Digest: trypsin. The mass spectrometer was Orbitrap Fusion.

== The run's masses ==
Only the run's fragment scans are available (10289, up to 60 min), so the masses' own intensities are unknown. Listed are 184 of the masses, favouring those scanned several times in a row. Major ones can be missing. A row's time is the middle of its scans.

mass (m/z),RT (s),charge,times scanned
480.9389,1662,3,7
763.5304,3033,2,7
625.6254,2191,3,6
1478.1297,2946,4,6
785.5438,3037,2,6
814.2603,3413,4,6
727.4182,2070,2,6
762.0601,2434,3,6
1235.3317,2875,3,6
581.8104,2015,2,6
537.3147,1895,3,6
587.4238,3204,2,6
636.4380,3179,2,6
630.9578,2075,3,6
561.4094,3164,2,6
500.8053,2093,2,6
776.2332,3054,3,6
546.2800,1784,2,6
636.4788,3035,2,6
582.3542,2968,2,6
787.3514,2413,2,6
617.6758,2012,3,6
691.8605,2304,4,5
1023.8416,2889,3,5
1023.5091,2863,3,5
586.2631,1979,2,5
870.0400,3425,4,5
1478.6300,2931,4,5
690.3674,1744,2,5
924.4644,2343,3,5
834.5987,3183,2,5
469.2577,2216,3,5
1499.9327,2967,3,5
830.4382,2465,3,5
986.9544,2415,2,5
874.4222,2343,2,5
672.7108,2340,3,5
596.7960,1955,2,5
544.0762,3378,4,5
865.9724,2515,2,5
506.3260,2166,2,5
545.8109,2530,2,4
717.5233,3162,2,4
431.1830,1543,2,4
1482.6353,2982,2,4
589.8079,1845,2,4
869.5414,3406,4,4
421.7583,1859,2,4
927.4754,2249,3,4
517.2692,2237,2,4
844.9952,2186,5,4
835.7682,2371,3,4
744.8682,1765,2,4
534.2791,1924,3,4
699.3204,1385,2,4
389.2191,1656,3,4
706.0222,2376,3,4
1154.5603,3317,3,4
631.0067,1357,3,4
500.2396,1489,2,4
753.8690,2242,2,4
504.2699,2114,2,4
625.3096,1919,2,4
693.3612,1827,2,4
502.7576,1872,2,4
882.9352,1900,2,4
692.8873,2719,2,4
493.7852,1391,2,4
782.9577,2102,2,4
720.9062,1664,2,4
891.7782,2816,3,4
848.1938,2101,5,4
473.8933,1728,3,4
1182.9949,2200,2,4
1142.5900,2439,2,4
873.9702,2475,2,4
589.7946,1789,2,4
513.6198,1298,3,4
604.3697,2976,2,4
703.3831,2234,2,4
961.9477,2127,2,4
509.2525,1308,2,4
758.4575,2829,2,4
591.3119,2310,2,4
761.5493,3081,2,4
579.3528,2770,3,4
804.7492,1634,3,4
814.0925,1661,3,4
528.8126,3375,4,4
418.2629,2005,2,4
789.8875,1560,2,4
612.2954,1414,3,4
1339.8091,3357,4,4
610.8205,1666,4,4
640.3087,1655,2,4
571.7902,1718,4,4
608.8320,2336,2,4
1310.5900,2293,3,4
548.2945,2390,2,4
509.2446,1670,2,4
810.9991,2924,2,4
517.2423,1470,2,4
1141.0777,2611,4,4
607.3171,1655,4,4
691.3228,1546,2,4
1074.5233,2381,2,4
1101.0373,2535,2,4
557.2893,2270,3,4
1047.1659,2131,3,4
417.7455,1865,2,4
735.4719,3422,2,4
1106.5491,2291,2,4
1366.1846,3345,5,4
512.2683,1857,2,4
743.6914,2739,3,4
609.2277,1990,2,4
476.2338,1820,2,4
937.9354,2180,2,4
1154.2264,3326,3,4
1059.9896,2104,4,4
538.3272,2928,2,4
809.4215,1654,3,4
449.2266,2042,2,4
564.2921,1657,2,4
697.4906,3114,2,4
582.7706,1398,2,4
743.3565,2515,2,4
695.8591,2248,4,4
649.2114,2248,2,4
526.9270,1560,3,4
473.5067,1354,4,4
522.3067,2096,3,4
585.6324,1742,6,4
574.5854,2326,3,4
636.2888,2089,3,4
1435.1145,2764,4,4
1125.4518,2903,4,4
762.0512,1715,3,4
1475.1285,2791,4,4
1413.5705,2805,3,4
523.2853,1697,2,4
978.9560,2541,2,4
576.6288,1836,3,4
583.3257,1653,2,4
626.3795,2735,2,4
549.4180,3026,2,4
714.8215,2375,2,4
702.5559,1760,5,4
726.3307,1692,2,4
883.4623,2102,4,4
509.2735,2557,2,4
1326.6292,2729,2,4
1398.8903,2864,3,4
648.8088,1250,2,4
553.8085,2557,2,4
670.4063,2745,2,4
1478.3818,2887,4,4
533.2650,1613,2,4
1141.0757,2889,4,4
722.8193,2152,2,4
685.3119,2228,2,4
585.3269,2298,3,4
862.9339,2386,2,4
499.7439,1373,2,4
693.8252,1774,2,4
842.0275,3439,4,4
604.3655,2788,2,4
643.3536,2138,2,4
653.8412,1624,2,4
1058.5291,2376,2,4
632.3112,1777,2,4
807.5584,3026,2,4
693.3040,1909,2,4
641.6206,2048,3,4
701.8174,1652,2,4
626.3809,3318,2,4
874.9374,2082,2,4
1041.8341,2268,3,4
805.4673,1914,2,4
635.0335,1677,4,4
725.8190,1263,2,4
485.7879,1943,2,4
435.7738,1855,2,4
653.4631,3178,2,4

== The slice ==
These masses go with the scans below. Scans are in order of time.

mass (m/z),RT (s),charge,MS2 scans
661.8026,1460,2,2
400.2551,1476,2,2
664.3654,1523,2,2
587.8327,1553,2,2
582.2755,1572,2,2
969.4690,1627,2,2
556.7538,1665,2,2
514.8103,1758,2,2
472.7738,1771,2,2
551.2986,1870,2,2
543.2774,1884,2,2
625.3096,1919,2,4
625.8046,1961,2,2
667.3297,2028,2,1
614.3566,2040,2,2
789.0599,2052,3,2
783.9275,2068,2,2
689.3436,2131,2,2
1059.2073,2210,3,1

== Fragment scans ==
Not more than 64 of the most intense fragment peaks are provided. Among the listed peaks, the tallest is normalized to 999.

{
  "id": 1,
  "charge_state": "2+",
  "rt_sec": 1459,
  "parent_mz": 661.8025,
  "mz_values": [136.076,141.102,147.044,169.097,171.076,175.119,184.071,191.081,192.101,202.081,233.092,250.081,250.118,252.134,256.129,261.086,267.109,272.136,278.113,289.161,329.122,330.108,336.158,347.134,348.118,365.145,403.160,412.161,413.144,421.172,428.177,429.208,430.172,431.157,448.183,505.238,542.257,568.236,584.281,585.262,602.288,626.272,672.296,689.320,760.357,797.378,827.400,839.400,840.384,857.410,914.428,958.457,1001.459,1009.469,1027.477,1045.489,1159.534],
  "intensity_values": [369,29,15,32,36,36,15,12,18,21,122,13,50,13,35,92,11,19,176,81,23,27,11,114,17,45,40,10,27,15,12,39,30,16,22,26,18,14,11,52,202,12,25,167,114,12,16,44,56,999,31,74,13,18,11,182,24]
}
Sequences that fit: {"YNSTPASPSENR": "99%"}
Ions assigned: 136.076 is imm Y, 141.102 is internal PA-CO, 169.097 is internal PA, 175.119 is y1, 184.071 is internal NS-H2O, 202.081 is internal NS, 250.118 is a2, 256.129 is internal PAS, 261.086 is b2-NH3, 272.136 is y2-NH3, 278.113 is b2, 289.161 is y2, 336.158 is y6-H2O(2+), 347.134 is b3-H2O, 348.118 is b3-NH3, 365.145 is b3, 428.177 is internal PSEN, 429.208 is y8(2+), 448.183 is b4-H2O, 505.238 is y4, 584.281 is y5-H2O, 585.262 is y5-NH3, 602.288 is y5, 672.296 is y6-NH3, 689.320 is y6, 760.357 is y7, 839.400 is y8-H2O, 840.384 is y8-NH3, 857.410 is y8, 958.457 is y9, 1027.477 is y10-H2O, 1045.489 is y10, 1159.534 is y11

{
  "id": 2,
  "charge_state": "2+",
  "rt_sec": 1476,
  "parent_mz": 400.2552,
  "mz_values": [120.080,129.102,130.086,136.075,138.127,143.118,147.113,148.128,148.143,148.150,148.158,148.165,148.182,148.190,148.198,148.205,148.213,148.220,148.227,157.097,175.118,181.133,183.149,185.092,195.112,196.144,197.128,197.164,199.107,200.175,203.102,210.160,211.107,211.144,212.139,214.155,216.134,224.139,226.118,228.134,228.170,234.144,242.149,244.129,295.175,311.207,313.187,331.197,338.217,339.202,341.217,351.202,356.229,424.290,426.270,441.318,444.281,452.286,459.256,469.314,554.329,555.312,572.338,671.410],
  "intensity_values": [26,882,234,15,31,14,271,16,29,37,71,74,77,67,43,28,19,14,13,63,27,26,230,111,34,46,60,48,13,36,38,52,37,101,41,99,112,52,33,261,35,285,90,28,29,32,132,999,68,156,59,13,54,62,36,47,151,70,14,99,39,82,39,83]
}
Sequences that fit: {"KVQLPSK": "99%"}
Ions assigned: 129.102 is y1-H2O, 130.086 is y1-NH3, 147.113 is y1, 157.097 is internal PS-CO, 185.092 is internal PS, 200.175 is a2, 210.160 is b2-H2O, 211.144 is b2-NH3, 214.155 is internal QL-CO, 216.134 is y2-H2O, 228.134 is internal VQ, 228.170 is b2, 234.144 is y2, 242.149 is internal QL, 313.187 is y3-H2O, 331.197 is y3, 338.217 is b3-H2O, 339.202 is b3-NH3, 341.217 is internal VQL, 356.229 is b3, 426.270 is y4-H2O, 441.318 is a4, 444.281 is y4, 452.286 is b4-NH3, 469.314 is b4, 554.329 is y5-H2O, 555.312 is y5-NH3, 572.338 is y5, 671.410 is y6

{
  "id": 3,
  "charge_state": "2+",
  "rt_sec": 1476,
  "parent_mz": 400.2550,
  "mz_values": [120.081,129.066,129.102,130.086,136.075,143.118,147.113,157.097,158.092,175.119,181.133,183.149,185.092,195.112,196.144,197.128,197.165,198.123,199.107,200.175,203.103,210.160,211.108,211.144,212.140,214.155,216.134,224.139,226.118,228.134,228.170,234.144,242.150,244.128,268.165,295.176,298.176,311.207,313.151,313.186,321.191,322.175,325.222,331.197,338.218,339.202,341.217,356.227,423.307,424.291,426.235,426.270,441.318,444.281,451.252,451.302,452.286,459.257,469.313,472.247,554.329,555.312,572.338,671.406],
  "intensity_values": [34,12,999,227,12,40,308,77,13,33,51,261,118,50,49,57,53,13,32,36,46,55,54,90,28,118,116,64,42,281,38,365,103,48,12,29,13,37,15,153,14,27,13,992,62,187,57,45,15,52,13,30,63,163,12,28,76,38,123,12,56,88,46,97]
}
The same precursor as scan 2 and at about the same time. The peaks in common include that scan's b3, b4, y1, y2, y3, y4, y5 and y6.
Sequences that fit: {"KVQLPSK": "99%"}
Ions assigned: 129.102 is y1-H2O, 130.086 is y1-NH3, 147.113 is y1, 157.097 is internal PS-CO, 185.092 is internal PS, 200.175 is a2, 210.160 is b2-H2O, 211.144 is b2-NH3, 214.155 is internal QL-CO, 216.134 is y2-H2O, 228.134 is internal VQ, 228.170 is b2, 234.144 is y2, 242.150 is internal QL, 298.176 is internal LPS, 313.186 is y3-H2O, 331.197 is y3, 338.218 is b3-H2O, 339.202 is b3-NH3, 341.217 is internal VQL, 356.227 is b3, 426.235 is internal QLPS, 426.270 is y4-H2O, 441.318 is a4, 444.281 is y4, 451.302 is b4-H2O, 452.286 is b4-NH3, 469.313 is b4, 554.329 is y5-H2O, 555.312 is y5-NH3, 572.338 is y5, 671.406 is y6

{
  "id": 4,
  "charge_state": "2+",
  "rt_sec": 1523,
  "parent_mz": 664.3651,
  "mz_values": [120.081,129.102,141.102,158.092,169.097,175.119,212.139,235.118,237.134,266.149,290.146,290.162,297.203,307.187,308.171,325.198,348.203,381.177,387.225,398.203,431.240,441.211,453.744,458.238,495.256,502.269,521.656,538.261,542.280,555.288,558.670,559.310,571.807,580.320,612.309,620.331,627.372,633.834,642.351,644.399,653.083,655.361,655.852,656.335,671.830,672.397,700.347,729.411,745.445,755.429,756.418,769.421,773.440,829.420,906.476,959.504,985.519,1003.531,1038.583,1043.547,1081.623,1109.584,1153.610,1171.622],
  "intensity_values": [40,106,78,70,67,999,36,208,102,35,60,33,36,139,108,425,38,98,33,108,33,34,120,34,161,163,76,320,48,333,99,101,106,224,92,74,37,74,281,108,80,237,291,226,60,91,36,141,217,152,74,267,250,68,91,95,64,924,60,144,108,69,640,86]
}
Sequences that fit: {"APRPHLTPPADR": "99%"}
Ions assigned: 141.102 is a2, 158.092 is y1-NH3, 169.097 is b2, 175.119 is y1, 235.118 is internal PH, 266.149 is internal PPA, 290.146 is y2, 297.203 is a3, 307.187 is b3-H2O, 308.171 is b3-NH3, 325.198 is b3, 348.203 is internal PHL, 381.177 is internal PPAD, 387.225 is b7(2+), 441.211 is y4-NH3, 453.744 is y8(2+), 458.238 is y4, 502.269 is y9(2+), 538.261 is y5-NH3, 542.280 is b5-NH3, 555.288 is y5, 559.310 is b5, 571.807 is y10-NH3(2+), 580.320 is y10(2+), 620.331 is y11-NH3(2+), 644.399 is a6, 655.361 is prec-H2O(2+), 655.852 is prec-NH3(2+), 656.335 is y6, 672.397 is b6, 745.445 is a7, 755.429 is b7-H2O, 756.418 is b7-NH3, 769.421 is y7, 773.440 is b7, 906.476 is y8, 985.519 is y9-H2O, 1003.531 is y9, 1038.583 is b10, 1153.610 is b11

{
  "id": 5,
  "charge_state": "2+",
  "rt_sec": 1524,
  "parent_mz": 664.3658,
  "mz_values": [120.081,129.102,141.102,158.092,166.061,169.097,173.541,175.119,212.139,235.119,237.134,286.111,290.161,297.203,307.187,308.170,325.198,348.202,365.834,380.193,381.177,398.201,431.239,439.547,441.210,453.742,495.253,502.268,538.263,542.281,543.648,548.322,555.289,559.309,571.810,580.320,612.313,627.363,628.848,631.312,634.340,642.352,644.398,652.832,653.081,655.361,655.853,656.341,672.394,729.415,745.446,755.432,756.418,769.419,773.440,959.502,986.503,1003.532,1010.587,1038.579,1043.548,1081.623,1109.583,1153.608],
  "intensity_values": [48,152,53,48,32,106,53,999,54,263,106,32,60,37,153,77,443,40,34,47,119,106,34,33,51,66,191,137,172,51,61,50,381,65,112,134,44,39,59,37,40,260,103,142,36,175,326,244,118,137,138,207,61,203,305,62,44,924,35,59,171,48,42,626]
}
The same precursor as scan 4 and at about the same time. Shared peaks include scan 4's y1, y5, y6, y7, y8(2+), y9, y9(2+) and y10(2+).
Sequences that fit: {"APRPHLTPPADR": "99%"}
Ions assigned: 141.102 is a2, 158.092 is y1-NH3, 169.097 is b2, 175.119 is y1, 235.119 is internal PH, 297.203 is a3, 307.187 is b3-H2O, 308.170 is b3-NH3, 325.198 is b3, 348.202 is internal PHL, 381.177 is internal PPAD, 441.210 is y4-NH3, 453.742 is y8(2+), 502.268 is y9(2+), 538.263 is y5-NH3, 542.281 is b5-NH3, 555.289 is y5, 559.309 is b5, 571.810 is y10-NH3(2+), 580.320 is y10(2+), 628.848 is y11(2+), 644.398 is a6, 655.361 is prec-H2O(2+), 655.853 is prec-NH3(2+), 656.341 is y6, 672.394 is b6, 745.446 is a7, 755.432 is b7-H2O, 756.418 is b7-NH3, 769.419 is y7, 773.440 is b7, 986.503 is y9-NH3, 1003.532 is y9, 1010.587 is a10, 1038.579 is b10, 1153.608 is b11

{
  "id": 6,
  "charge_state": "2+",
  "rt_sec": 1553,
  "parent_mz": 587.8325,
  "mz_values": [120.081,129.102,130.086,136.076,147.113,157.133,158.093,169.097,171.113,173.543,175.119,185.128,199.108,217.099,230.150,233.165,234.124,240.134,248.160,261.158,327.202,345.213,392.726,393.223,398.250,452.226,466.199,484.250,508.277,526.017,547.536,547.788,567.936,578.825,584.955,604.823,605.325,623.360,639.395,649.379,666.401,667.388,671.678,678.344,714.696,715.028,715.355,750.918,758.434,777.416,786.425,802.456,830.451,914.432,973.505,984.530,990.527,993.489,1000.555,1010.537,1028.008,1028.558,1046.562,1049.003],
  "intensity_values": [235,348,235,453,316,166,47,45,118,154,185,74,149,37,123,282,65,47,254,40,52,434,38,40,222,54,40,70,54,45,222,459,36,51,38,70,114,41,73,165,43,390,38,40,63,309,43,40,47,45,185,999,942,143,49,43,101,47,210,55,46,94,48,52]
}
Sequences that fit: {"ALGRPATYPTK": "99%"}
Ions assigned: 129.102 is y1-H2O, 130.086 is y1-NH3, 136.076 is imm Y, 147.113 is y1, 157.133 is a2, 169.097 is internal PA, 171.113 is internal LG, 185.128 is b2, 199.108 is internal PT, 230.150 is y2-H2O, 248.160 is y2, 327.202 is y3-H2O, 345.213 is y3, 398.250 is b4, 508.277 is y4, 578.825 is prec-H2O(2+), 639.395 is a7, 649.379 is b7-H2O, 667.388 is b7, 777.416 is y7, 802.456 is a8, 830.451 is b8, 973.505 is y9-NH3, 990.527 is y9, 1000.555 is a10, 1010.537 is b10-H2O, 1028.558 is b10

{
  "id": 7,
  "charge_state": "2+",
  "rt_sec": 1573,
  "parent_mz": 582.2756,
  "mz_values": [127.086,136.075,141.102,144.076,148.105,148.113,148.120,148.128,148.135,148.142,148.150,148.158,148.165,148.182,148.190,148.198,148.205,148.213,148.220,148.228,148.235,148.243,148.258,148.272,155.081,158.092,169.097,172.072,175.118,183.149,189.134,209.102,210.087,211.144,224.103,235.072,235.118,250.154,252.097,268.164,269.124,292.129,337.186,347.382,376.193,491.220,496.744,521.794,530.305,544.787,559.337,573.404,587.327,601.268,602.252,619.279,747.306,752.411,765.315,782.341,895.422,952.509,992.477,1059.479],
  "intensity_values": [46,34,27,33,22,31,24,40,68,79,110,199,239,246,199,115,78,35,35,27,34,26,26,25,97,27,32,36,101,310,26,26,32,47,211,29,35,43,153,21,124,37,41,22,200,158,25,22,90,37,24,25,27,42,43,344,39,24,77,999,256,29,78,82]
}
Sequences that fit: {"NGPIYQDNSR": "99%"}
Ions assigned: 127.086 is internal GP-CO, 136.075 is imm Y, 144.076 is a2, 155.081 is internal GP, 158.092 is y1-NH3, 172.072 is b2, 175.118 is y1, 183.149 is internal PI-CO, 211.144 is internal PI, 252.097 is b3-NH3, 268.164 is internal GPI, 269.124 is b3, 292.129 is internal YQ, 376.193 is y3, 491.220 is y4, 496.744 is y8(2+), 601.268 is y5-H2O, 602.252 is y5-NH3, 619.279 is y5, 765.315 is y6-NH3, 782.341 is y6, 895.422 is y7, 992.477 is y8

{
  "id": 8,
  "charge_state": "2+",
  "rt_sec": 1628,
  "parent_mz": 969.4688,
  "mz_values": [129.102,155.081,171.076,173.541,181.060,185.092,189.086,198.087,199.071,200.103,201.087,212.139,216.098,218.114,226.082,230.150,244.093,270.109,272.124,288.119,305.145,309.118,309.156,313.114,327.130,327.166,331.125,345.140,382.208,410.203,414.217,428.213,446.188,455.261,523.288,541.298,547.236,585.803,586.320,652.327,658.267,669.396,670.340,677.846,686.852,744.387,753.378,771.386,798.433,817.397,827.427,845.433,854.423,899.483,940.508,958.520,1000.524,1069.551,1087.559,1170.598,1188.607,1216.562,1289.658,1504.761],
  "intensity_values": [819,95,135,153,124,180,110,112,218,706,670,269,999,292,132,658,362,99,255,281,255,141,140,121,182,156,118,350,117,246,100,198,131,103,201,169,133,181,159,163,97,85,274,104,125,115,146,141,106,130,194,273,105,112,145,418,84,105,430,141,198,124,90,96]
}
Sequences that fit: {"STTKPAGTTIETTTNESQA": "99%"}
Ions assigned: 171.076 is b2-H2O, 189.086 is b2, 200.103 is y2-H2O, 201.087 is y2-NH3, 218.114 is y2, 272.124 is b3-H2O, 288.119 is y3-NH3, 305.145 is y3, 313.114 is internal NES-H2O, 327.130 is internal TNE-H2O, 327.166 is internal PAGT, 331.125 is internal NES, 345.140 is internal TNE, 414.217 is b9-H2O(2+), 428.213 is internal PAGTT, 446.188 is internal TTNE, 541.298 is internal PAGTTI, 585.803 is b12-H2O(2+), 586.320 is b6, 686.852 is b14-H2O(2+), 744.387 is b8, 817.397 is b16(2+), 827.427 is b9-H2O, 845.433 is b9, 940.508 is b10-H2O, 958.520 is b10, 1069.551 is b11-H2O, 1087.559 is b11, 1170.598 is b12-H2O, 1188.607 is b12, 1289.658 is b13

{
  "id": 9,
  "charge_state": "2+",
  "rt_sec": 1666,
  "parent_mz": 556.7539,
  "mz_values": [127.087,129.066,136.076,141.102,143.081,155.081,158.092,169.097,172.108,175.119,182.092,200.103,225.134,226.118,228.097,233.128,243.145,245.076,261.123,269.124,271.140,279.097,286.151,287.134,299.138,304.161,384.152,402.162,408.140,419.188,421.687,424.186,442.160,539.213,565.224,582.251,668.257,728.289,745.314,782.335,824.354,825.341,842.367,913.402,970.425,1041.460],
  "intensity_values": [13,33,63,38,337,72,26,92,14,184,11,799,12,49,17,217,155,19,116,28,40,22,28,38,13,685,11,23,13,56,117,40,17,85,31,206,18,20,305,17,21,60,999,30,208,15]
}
Sequences that fit: {"AAGAPYYDER": "99%"}
Ions assigned: 129.066 is internal AG, 136.076 is imm Y, 141.102 is internal AP-CO, 143.081 is b2, 158.092 is y1-NH3, 169.097 is internal AP, 172.108 is a3, 175.119 is y1, 182.092 is b3-H2O, 200.103 is b3, 226.118 is internal GAP, 233.128 is internal PY-CO, 243.145 is a4, 245.076 is internal DE, 261.123 is internal PY, 271.140 is b4, 279.097 is internal YD, 286.151 is y2-H2O, 287.134 is y2-NH3, 304.161 is y2, 402.162 is y3-NH3, 408.140 is internal YDE, 419.188 is y3, 421.687 is y6(2+), 424.186 is internal PYY, 442.160 is internal YYD, 539.213 is internal PYYD, 565.224 is y4-NH3, 582.251 is y4, 668.257 is internal PYYDE, 728.289 is y5-NH3, 745.314 is y5, 824.354 is y6-H2O, 825.341 is y6-NH3, 842.367 is y6, 913.402 is y7, 970.425 is y8, 1041.460 is y9

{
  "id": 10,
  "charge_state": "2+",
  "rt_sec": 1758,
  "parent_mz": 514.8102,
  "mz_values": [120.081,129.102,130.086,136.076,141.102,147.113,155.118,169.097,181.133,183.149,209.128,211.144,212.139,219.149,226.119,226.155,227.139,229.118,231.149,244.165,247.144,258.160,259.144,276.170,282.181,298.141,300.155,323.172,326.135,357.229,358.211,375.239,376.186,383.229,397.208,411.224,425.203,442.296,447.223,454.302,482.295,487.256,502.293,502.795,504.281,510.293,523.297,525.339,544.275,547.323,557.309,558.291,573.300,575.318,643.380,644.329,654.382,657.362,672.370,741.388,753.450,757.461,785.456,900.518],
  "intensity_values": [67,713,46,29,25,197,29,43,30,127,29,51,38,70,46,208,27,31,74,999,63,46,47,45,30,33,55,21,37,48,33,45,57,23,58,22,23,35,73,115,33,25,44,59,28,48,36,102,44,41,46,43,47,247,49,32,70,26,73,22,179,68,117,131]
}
Sequences that fit: {"KFVEAPIPK": "99%"}
Ions assigned: 120.081 is imm F, 129.102 is y1-H2O, 130.086 is y1-NH3, 141.102 is internal AP-CO, 147.113 is y1, 169.097 is internal AP, 183.149 is internal PI-CO, 211.144 is internal PI, 219.149 is internal FV-CO, 226.155 is y2-H2O, 227.139 is y2-NH3, 229.118 is internal VE, 244.165 is y2, 247.144 is internal FV, 258.160 is b2-H2O, 259.144 is b2-NH3, 276.170 is b2, 282.181 is internal API, 298.141 is internal EAP, 300.155 is internal VEA, 357.229 is b3-H2O, 358.211 is b3-NH3, 375.239 is b3, 376.186 is internal FVE, 397.208 is internal VEAP, 411.224 is internal EAPI, 447.223 is internal FVEA, 454.302 is y4, 487.256 is b4-NH3, 504.281 is b4, 525.339 is y5, 547.323 is a5, 557.309 is b5-H2O, 558.291 is b5-NH3, 575.318 is b5, 654.382 is y6, 672.370 is b6, 753.450 is y7, 757.461 is a7, 785.456 is b7, 900.518 is y8

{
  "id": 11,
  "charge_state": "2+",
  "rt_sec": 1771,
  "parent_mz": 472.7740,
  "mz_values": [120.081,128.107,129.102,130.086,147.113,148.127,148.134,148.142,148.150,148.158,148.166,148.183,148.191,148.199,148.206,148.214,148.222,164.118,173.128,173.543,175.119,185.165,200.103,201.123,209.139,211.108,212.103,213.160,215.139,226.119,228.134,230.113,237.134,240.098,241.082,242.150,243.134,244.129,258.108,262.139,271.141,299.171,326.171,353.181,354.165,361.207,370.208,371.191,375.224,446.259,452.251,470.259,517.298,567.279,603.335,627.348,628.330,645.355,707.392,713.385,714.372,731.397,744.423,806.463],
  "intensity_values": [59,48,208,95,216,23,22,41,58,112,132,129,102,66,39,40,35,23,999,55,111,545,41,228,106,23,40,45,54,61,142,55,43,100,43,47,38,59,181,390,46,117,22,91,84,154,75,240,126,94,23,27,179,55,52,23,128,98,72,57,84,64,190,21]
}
Sequences that fit: {"TVVQAALDK": "99%"}
Ions assigned: 129.102 is y1-H2O, 130.086 is y1-NH3, 147.113 is y1, 173.128 is a2, 200.103 is internal QA, 201.123 is b2, 228.134 is internal VQ, 244.129 is y2-H2O, 262.139 is y2, 271.141 is internal QAA, 299.171 is internal VQA, 370.208 is internal VQAA, 371.191 is internal AALD, 375.224 is y3, 446.259 is y4, 517.298 is y5, 627.348 is y6-H2O, 628.330 is y6-NH3, 645.355 is y6, 744.423 is y7
Likely interfering peptide: VIQEIVDK, 2+, precursor 472.28. Ions: 213.160 is b2, 361.207 is y3, 470.259 is b4, 603.335 is y5, 731.397 is y6

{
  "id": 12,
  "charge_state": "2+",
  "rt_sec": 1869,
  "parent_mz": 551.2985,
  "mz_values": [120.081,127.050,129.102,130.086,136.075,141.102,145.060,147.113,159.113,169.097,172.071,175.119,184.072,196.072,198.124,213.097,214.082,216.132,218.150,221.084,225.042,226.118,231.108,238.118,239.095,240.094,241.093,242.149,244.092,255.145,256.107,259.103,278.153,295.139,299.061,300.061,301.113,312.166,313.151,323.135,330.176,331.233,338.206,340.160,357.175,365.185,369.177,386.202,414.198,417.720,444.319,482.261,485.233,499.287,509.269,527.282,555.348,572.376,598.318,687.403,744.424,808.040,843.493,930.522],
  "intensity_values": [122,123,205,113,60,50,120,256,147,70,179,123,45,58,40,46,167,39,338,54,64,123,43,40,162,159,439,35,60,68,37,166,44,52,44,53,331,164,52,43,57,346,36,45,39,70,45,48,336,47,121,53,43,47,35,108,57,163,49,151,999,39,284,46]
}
Sequences that fit: {"GGGSVGDQLLAK": "99%"}
Ions assigned: 127.050 is internal GS-H2O, 129.102 is y1-H2O, 130.086 is y1-NH3, 145.060 is internal GS, 147.113 is y1, 172.071 is b3, 218.150 is y2, 231.108 is a4, 241.093 is b4-H2O, 242.149 is internal QL, 244.092 is internal DQ, 259.103 is b4, 301.113 is internal GDQ, 331.233 is y3, 340.160 is b5-H2O, 357.175 is internal DQL, 414.198 is internal GDQL, 444.319 is y4, 555.348 is y5-NH3, 572.376 is y5, 687.403 is y6, 744.424 is y7, 843.493 is y8, 930.522 is y9

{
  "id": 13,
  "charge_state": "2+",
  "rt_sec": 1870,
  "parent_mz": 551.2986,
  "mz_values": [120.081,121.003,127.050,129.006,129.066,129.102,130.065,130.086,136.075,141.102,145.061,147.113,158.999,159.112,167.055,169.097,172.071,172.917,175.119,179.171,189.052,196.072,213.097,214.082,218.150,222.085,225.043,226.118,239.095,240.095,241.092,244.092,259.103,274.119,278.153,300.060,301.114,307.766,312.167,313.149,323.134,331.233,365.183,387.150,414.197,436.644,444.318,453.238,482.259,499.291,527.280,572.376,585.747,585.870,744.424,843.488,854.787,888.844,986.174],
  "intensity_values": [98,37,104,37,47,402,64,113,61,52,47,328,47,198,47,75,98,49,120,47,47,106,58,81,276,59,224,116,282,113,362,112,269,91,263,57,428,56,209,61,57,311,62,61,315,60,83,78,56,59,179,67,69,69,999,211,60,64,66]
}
Same precursor as scan 12 and at about the same time. Recurring here: scan 12's b4, y1, y2, y3, y4, y5, y7 and y8.
Sequences that fit: {"GGGSVGDQLLAK": "99%"}
Ions assigned: 129.102 is y1-H2O, 130.086 is y1-NH3, 147.113 is y1, 172.071 is b3, 218.150 is y2, 241.092 is b4-H2O, 259.103 is b4, 301.114 is internal GDQ, 331.233 is y3, 414.197 is internal GDQL, 444.318 is y4, 572.376 is y5, 744.424 is y7, 843.488 is y8

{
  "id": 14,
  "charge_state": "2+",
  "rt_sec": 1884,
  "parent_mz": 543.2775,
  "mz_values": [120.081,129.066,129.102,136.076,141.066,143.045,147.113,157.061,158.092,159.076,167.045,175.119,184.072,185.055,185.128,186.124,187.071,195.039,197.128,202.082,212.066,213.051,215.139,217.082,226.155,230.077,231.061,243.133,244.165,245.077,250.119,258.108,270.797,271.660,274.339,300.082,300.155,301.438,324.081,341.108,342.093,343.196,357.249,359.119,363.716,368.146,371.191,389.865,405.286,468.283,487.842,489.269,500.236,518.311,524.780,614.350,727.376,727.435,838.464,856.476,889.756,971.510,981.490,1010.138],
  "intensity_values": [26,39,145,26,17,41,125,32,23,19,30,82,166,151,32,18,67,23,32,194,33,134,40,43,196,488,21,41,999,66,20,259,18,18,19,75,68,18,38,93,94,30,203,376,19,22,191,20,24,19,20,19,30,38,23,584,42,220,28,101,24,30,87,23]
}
Sequences that fit: {"NDEIAGELPK": "99%"}
Ions assigned: 129.066 is internal AG, 129.102 is y1-H2O, 147.113 is y1, 159.076 is internal GE-CO, 185.128 is internal IA, 187.071 is internal GE, 202.082 is a2, 212.066 is b2-H2O, 213.051 is b2-NH3, 215.139 is internal EI-CO, 217.082 is internal DE-CO, 226.155 is y2-H2O, 230.077 is b2, 243.133 is internal EI, 244.165 is y2, 245.077 is internal DE, 258.108 is internal AGE, 300.155 is internal GEL, 341.108 is b3-H2O, 342.093 is b3-NH3, 357.249 is y3, 359.119 is b3, 371.191 is internal EIAG, 468.283 is y4-H2O, 614.350 is y6, 727.435 is y7, 838.464 is y8-H2O, 856.476 is y8, 971.510 is y9

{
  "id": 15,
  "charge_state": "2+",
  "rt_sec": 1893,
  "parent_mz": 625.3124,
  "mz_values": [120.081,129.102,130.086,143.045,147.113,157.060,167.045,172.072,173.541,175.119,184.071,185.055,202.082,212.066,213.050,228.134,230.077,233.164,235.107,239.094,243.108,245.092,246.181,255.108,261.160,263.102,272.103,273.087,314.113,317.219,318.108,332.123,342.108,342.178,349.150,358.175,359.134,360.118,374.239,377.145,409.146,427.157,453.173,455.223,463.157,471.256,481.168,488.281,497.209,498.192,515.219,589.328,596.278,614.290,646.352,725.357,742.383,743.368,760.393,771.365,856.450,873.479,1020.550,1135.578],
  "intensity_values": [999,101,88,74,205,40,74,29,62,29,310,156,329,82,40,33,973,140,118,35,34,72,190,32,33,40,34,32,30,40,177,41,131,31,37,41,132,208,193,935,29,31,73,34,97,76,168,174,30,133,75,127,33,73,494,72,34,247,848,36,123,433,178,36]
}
Sequences that fit: {"NDFLNGTNGAVK": "99%"}
Ions assigned: 120.081 is imm F, 129.102 is y1-H2O, 130.086 is y1-NH3, 147.113 is y1, 172.072 is internal NG, 202.082 is a2, 212.066 is b2-H2O, 213.050 is b2-NH3, 228.134 is internal LN, 230.077 is b2, 233.164 is internal FL-CO, 235.107 is internal DF-CO, 243.108 is internal NGA, 246.181 is y2, 261.160 is internal FL, 263.102 is internal DF, 317.219 is y3, 342.178 is internal NGAV, 349.150 is a3, 359.134 is b3-H2O, 360.118 is b3-NH3, 374.239 is y4, 377.145 is b3, 471.256 is y5-NH3, 488.281 is y5, 589.328 is y6, 646.352 is y7, 742.383 is y8-H2O, 743.368 is y8-NH3, 760.393 is y8, 856.450 is y9-NH3, 873.479 is y9, 1020.550 is y10, 1135.578 is y11

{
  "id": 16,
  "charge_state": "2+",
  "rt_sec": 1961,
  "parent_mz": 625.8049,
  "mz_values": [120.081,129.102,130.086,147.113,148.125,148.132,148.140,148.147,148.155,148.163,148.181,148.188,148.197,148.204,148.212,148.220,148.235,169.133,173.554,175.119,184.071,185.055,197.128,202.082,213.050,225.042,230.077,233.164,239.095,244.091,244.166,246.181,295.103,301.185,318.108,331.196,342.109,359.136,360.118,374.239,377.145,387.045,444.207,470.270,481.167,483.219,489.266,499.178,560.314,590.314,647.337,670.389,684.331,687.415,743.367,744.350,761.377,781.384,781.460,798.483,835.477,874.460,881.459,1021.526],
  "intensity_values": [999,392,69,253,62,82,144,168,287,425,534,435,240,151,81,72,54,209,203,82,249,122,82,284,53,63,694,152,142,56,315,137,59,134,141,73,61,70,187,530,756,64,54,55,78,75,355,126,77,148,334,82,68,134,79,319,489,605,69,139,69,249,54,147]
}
Compared with scan 15, the neutral mass is about 0.98 Da heavier. Recurring here: that scan's b2, b3, y1, y2 and y4. Shifted by that mass: that scan's y5 to 489.266, y6 to 590.314, y7 to 647.337, y8 to 761.377, y9 to 874.460.
Sequences that fit: {"NDFLNGTN(deam)GAVK": "99%"}
Ions assigned: 120.081 is imm F, 129.102 is y1-H2O, 130.086 is y1-NH3, 147.113 is y1, 202.082 is a2, 213.050 is b2-NH3, 230.077 is b2, 244.091 is internal N(deam)GA, 246.181 is y2, 359.136 is b3-H2O, 360.118 is b3-NH3, 374.239 is y4, 377.145 is b3, 489.266 is y5, 590.314 is y6, 647.337 is y7, 743.367 is y8-H2O, 744.350 is y8-NH3, 761.377 is y8, 874.460 is y9, 1021.526 is y10

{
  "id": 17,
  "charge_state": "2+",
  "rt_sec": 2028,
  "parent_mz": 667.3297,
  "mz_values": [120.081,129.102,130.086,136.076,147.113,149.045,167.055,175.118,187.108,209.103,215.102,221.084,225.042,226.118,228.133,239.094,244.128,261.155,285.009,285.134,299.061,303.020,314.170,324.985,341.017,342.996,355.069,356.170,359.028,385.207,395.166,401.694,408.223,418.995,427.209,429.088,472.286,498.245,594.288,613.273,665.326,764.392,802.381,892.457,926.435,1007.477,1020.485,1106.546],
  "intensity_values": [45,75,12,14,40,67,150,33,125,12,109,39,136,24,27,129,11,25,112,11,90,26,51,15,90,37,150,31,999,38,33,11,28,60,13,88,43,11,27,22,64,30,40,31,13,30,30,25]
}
Sequences that fit: {"DVVAFHAADFNK": "99%"}
Ions assigned: 120.081 is imm F, 129.102 is y1-H2O, 130.086 is y1-NH3, 147.113 is y1, 187.108 is a2, 215.102 is b2, 244.128 is y2-NH3, 261.155 is y2, 314.170 is b3, 356.170 is internal AFH, 385.207 is b4, 395.166 is internal HAAD, 401.694 is y7(2+), 408.223 is y3, 427.209 is internal AFHA, 594.288 is y5, 665.326 is y6, 802.381 is y7, 926.435 is b9, 1020.485 is y9

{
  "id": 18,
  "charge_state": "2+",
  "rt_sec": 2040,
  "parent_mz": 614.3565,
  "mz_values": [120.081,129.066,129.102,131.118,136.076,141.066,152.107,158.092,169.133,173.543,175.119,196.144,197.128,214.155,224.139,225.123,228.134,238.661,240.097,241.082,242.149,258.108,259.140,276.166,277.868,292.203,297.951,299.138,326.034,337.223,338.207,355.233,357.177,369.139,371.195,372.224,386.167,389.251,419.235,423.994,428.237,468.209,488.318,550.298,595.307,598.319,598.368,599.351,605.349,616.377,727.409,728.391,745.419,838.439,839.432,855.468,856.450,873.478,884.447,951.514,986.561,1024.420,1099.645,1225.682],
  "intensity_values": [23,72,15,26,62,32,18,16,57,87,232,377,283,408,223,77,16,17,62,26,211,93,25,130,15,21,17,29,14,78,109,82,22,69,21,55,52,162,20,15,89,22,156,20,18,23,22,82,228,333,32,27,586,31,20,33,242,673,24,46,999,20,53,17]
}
Sequences that fit: {"QLLQEQVLTR": "99%"}
Ions assigned: 158.092 is y1-NH3, 175.119 is y1, 214.155 is a2, 224.139 is b2-H2O, 225.123 is b2-NH3, 228.134 is internal QV, 240.097 is internal QE-H2O, 242.149 is b2, 258.108 is internal QE, 259.140 is y2-NH3, 276.166 is y2, 337.223 is b3-H2O, 338.207 is b3-NH3, 355.233 is b3, 357.177 is internal EQV, 371.195 is internal LQE, 372.224 is y3-NH3, 386.167 is internal QEQ, 389.251 is y3, 428.237 is y7-H2O(2+), 488.318 is y4, 595.307 is b5-NH3, 598.368 is y5-H2O, 599.351 is y5-NH3, 605.349 is prec-H2O(2+), 616.377 is y5, 727.409 is y6-H2O, 728.391 is y6-NH3, 745.419 is y6, 855.468 is y7-H2O, 856.450 is y7-NH3, 873.478 is y7, 986.561 is y8, 1099.645 is y9

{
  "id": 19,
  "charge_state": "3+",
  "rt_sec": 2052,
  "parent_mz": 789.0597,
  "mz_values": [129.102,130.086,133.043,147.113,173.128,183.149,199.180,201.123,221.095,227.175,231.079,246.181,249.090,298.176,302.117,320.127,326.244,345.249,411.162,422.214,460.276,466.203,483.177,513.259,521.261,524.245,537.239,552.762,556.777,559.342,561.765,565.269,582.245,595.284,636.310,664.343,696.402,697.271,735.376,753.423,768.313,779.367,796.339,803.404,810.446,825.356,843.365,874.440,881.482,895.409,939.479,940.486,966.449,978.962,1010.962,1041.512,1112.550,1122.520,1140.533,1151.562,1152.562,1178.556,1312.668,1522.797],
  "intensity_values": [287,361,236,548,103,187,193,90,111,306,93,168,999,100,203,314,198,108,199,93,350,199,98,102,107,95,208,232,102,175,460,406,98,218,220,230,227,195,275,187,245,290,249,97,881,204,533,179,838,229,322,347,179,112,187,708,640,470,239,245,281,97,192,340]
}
Sequences that fit: {"M(ox)TALGDHTPLSLAC(cam)AGGHVDVVK": "99%"}
Ions assigned: 129.102 is y1-H2O, 130.086 is y1-NH3, 133.043 is imm C(cam), 147.113 is y1, 173.128 is y3(2+), 201.123 is internal LS, 221.095 is a2, 231.079 is b2-H2O, 246.181 is y2, 249.090 is b2, 298.176 is internal PLS, 302.117 is b3-H2O, 320.127 is b3, 345.249 is y3, 411.162 is internal GDHT, 460.276 is y4, 521.261 is y10(2+), 556.777 is y11(2+), 559.342 is y5, 561.765 is b11-H2O(2+), 696.402 is y6, 753.423 is y7, 779.367 is b8-CH4SO, 810.446 is y8, 825.356 is b8-H2O, 843.365 is b8, 881.482 is y9, 1010.962 is b20(2+), 1041.512 is y10, 1112.550 is y11, 1122.520 is b11-H2O, 1140.533 is b11, 1312.668 is y13, 1522.797 is y15

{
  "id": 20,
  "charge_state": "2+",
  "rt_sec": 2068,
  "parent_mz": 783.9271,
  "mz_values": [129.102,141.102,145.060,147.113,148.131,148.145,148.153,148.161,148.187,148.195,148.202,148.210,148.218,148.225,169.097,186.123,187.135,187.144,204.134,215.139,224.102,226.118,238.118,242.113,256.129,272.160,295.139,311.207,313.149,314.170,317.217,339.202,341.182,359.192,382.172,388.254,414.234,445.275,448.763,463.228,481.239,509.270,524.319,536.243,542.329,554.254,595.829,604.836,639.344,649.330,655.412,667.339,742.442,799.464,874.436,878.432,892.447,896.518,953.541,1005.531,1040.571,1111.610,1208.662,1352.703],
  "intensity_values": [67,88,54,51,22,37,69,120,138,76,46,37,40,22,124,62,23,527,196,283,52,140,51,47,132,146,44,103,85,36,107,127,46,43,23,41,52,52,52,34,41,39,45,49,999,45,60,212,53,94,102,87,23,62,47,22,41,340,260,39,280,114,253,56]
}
Sequences that fit: {"TLGSPASGPGSLPGAIGK": "99%"}
Ions assigned: 129.102 is y1-H2O, 141.102 is internal PA-CO, 145.060 is internal GS, 147.113 is y1, 169.097 is internal PA, 186.123 is y2-H2O, 187.144 is a2, 204.134 is y2, 215.139 is b2, 224.102 is internal GSP-H2O, 226.118 is internal PGA, 238.118 is internal SPA-H2O, 242.113 is internal GSP, 256.129 is internal SPA, 272.160 is b3, 313.149 is internal GSPA, 317.217 is y3, 339.202 is internal LPGA, 341.182 is b4-H2O, 359.192 is b4, 388.254 is y4, 445.275 is y5, 448.763 is y10(2+), 509.270 is b6-H2O, 542.329 is y6, 595.829 is y14-H2O(2+), 604.836 is y14(2+), 639.344 is y15-H2O(2+), 655.412 is y7, 742.442 is y8, 799.464 is y9, 896.518 is y10, 953.541 is y11, 1040.571 is y12, 1111.610 is y13, 1208.662 is y14, 1352.703 is y16

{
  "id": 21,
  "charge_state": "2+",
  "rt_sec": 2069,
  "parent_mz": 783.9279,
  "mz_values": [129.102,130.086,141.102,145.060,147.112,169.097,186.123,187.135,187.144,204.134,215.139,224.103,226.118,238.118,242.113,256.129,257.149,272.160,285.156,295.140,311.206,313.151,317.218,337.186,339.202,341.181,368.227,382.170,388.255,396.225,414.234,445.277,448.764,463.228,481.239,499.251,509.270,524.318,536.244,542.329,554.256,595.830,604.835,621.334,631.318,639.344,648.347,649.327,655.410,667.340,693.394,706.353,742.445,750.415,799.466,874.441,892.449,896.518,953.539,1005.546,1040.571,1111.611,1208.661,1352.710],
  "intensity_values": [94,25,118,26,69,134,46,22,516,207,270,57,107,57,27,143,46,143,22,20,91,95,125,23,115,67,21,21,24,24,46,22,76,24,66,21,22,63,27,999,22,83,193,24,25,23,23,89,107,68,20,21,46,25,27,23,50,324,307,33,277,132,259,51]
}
The same precursor as scan 20 and at about the same time. Recurring here: scan 20's y10, y10(2+), y11, y12, y13, y14, y14(2+) and y16.
Sequences that fit: {"TLGSPASGPGSLPGAIGK": "99%"}
Ions assigned: 129.102 is y1-H2O, 130.086 is y1-NH3, 141.102 is internal PA-CO, 145.060 is internal GS, 147.112 is y1, 169.097 is internal PA, 186.123 is y2-H2O, 187.144 is a2, 204.134 is y2, 215.139 is b2, 224.103 is internal GSP-H2O, 226.118 is internal PGA, 238.118 is internal SPA-H2O, 242.113 is internal GSP, 256.129 is internal SPA, 272.160 is b3, 313.151 is internal GSPA, 317.218 is y3, 339.202 is internal LPGA, 341.181 is b4-H2O, 388.255 is y4, 396.225 is internal PGAIG, 445.277 is y5, 448.764 is y10(2+), 509.270 is b6-H2O, 542.329 is y6, 595.830 is y14-H2O(2+), 604.835 is y14(2+), 639.344 is y15-H2O(2+), 648.347 is y15(2+), 655.410 is y7, 742.445 is y8, 799.466 is y9, 896.518 is y10, 953.539 is y11, 1040.571 is y12, 1111.611 is y13, 1208.661 is y14, 1352.710 is y16

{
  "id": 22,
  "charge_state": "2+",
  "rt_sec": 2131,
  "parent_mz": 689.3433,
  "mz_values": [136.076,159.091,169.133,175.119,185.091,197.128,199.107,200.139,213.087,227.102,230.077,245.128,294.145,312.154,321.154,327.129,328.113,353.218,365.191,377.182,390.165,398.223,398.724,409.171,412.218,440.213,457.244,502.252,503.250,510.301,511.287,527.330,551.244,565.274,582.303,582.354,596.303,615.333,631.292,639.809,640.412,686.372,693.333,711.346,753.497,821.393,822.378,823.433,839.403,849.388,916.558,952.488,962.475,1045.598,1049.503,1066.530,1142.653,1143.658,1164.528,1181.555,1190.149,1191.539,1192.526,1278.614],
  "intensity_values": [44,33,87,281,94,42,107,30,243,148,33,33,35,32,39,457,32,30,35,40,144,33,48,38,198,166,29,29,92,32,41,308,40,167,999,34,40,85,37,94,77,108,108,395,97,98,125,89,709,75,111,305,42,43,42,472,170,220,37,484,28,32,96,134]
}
Sequences that fit: {"VPDNLQEPFYR": "99%"}
Ions assigned: 136.076 is imm Y, 169.133 is a2, 175.119 is y1, 185.091 is internal PD-CO, 197.128 is b2, 199.107 is internal EP-CO, 213.087 is internal PD, 227.102 is internal EP, 230.077 is internal DN, 245.128 is internal PF, 294.145 is b3-H2O, 312.154 is b3, 321.154 is y2-NH3, 327.129 is internal PDN, 409.171 is b4-NH3, 440.213 is internal PDNL, 565.274 is y4-NH3, 582.303 is y4, 631.292 is y10-NH3(2+), 639.809 is y10(2+), 693.333 is y5-H2O, 711.346 is y5, 821.393 is y6-H2O, 822.378 is y6-NH3, 839.403 is y6, 952.488 is y7, 1049.503 is y8-NH3, 1066.530 is y8, 1164.528 is y9-NH3, 1181.555 is y9, 1278.614 is y10

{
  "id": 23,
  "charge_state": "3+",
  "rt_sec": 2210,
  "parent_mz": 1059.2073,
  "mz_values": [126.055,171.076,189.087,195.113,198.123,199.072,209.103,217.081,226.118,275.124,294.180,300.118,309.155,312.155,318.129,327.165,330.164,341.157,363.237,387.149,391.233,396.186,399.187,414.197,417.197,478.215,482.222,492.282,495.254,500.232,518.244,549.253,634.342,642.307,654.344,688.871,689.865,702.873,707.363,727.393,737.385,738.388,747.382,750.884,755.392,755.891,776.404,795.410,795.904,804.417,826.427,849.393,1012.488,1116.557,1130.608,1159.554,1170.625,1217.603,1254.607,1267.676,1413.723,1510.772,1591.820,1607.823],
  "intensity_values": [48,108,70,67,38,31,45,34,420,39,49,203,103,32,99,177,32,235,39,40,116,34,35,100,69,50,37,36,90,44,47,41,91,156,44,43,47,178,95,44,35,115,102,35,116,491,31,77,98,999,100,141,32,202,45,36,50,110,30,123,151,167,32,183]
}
Sequences that fit: {"TSELSPQTSVELAPQPPPVTGPIGSGVAHHAN": "90%"}
Ions assigned: 171.076 is b2-H2O, 189.087 is b2, 195.113 is internal PP, 198.123 is internal PQ-CO, 199.072 is internal SE-H2O, 209.103 is internal AH, 217.081 is internal SE, 226.118 is internal PQ, 275.124 is internal HH, 294.180 is internal PPV, 300.118 is b3-H2O, 309.155 is internal PQT-H2O, 312.155 is internal SEL-H2O, 318.129 is b3, 327.165 is internal PQT, 330.164 is internal SEL, 341.157 is y3, 391.233 is internal PPPV, 414.197 is internal SPQT, 417.197 is internal SELS, 478.215 is y4, 492.282 is internal PPPVT, 500.232 is b5-H2O, 518.244 is b5, 549.253 is y5, 642.307 is internal PQTSVE, 707.363 is y15(2+), 747.382 is y16-NH3(2+), 755.891 is y16(2+), 795.410 is y17-H2O(2+), 795.904 is y17-NH3(2+), 804.417 is y17(2+), 849.393 is y9, 1012.488 is b10-H2O, 1116.557 is y12, 1159.554 is b11, 1217.603 is y13, 1254.607 is b12-H2O, 1413.723 is y15, 1510.772 is y16, 1607.823 is y17

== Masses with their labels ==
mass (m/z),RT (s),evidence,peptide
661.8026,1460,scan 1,YNSTPASPSENR
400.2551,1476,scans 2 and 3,KVQLPSK
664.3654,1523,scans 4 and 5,APRPHLTPPADR
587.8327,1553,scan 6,ALGRPATYPTK
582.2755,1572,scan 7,NGPIYQDNSR
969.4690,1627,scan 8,STTKPAGTTIETTTNESQA
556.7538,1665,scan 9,AAGAPYYDER
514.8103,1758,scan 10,KFVEAPIPK
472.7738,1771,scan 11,TVVQAALDK
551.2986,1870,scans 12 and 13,GGGSVGDQLLAK
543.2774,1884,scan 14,NDEIAGELPK
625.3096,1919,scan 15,NDFLNGTNGAVK
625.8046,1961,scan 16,NDFLNGTN(deam)GAVK
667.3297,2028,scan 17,DVVAFHAADFNK
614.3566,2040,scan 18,QLLQEQVLTR
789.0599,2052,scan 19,M(ox)TALGDHTPLSLAC(cam)AGGHVDVVK
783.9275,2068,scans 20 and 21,TLGSPASGPGSLPGAIGK
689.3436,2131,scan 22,VPDNLQEPFYR
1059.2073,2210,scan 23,TSELSPQTSVELAPQPPPVTGPIGSGVAHHAN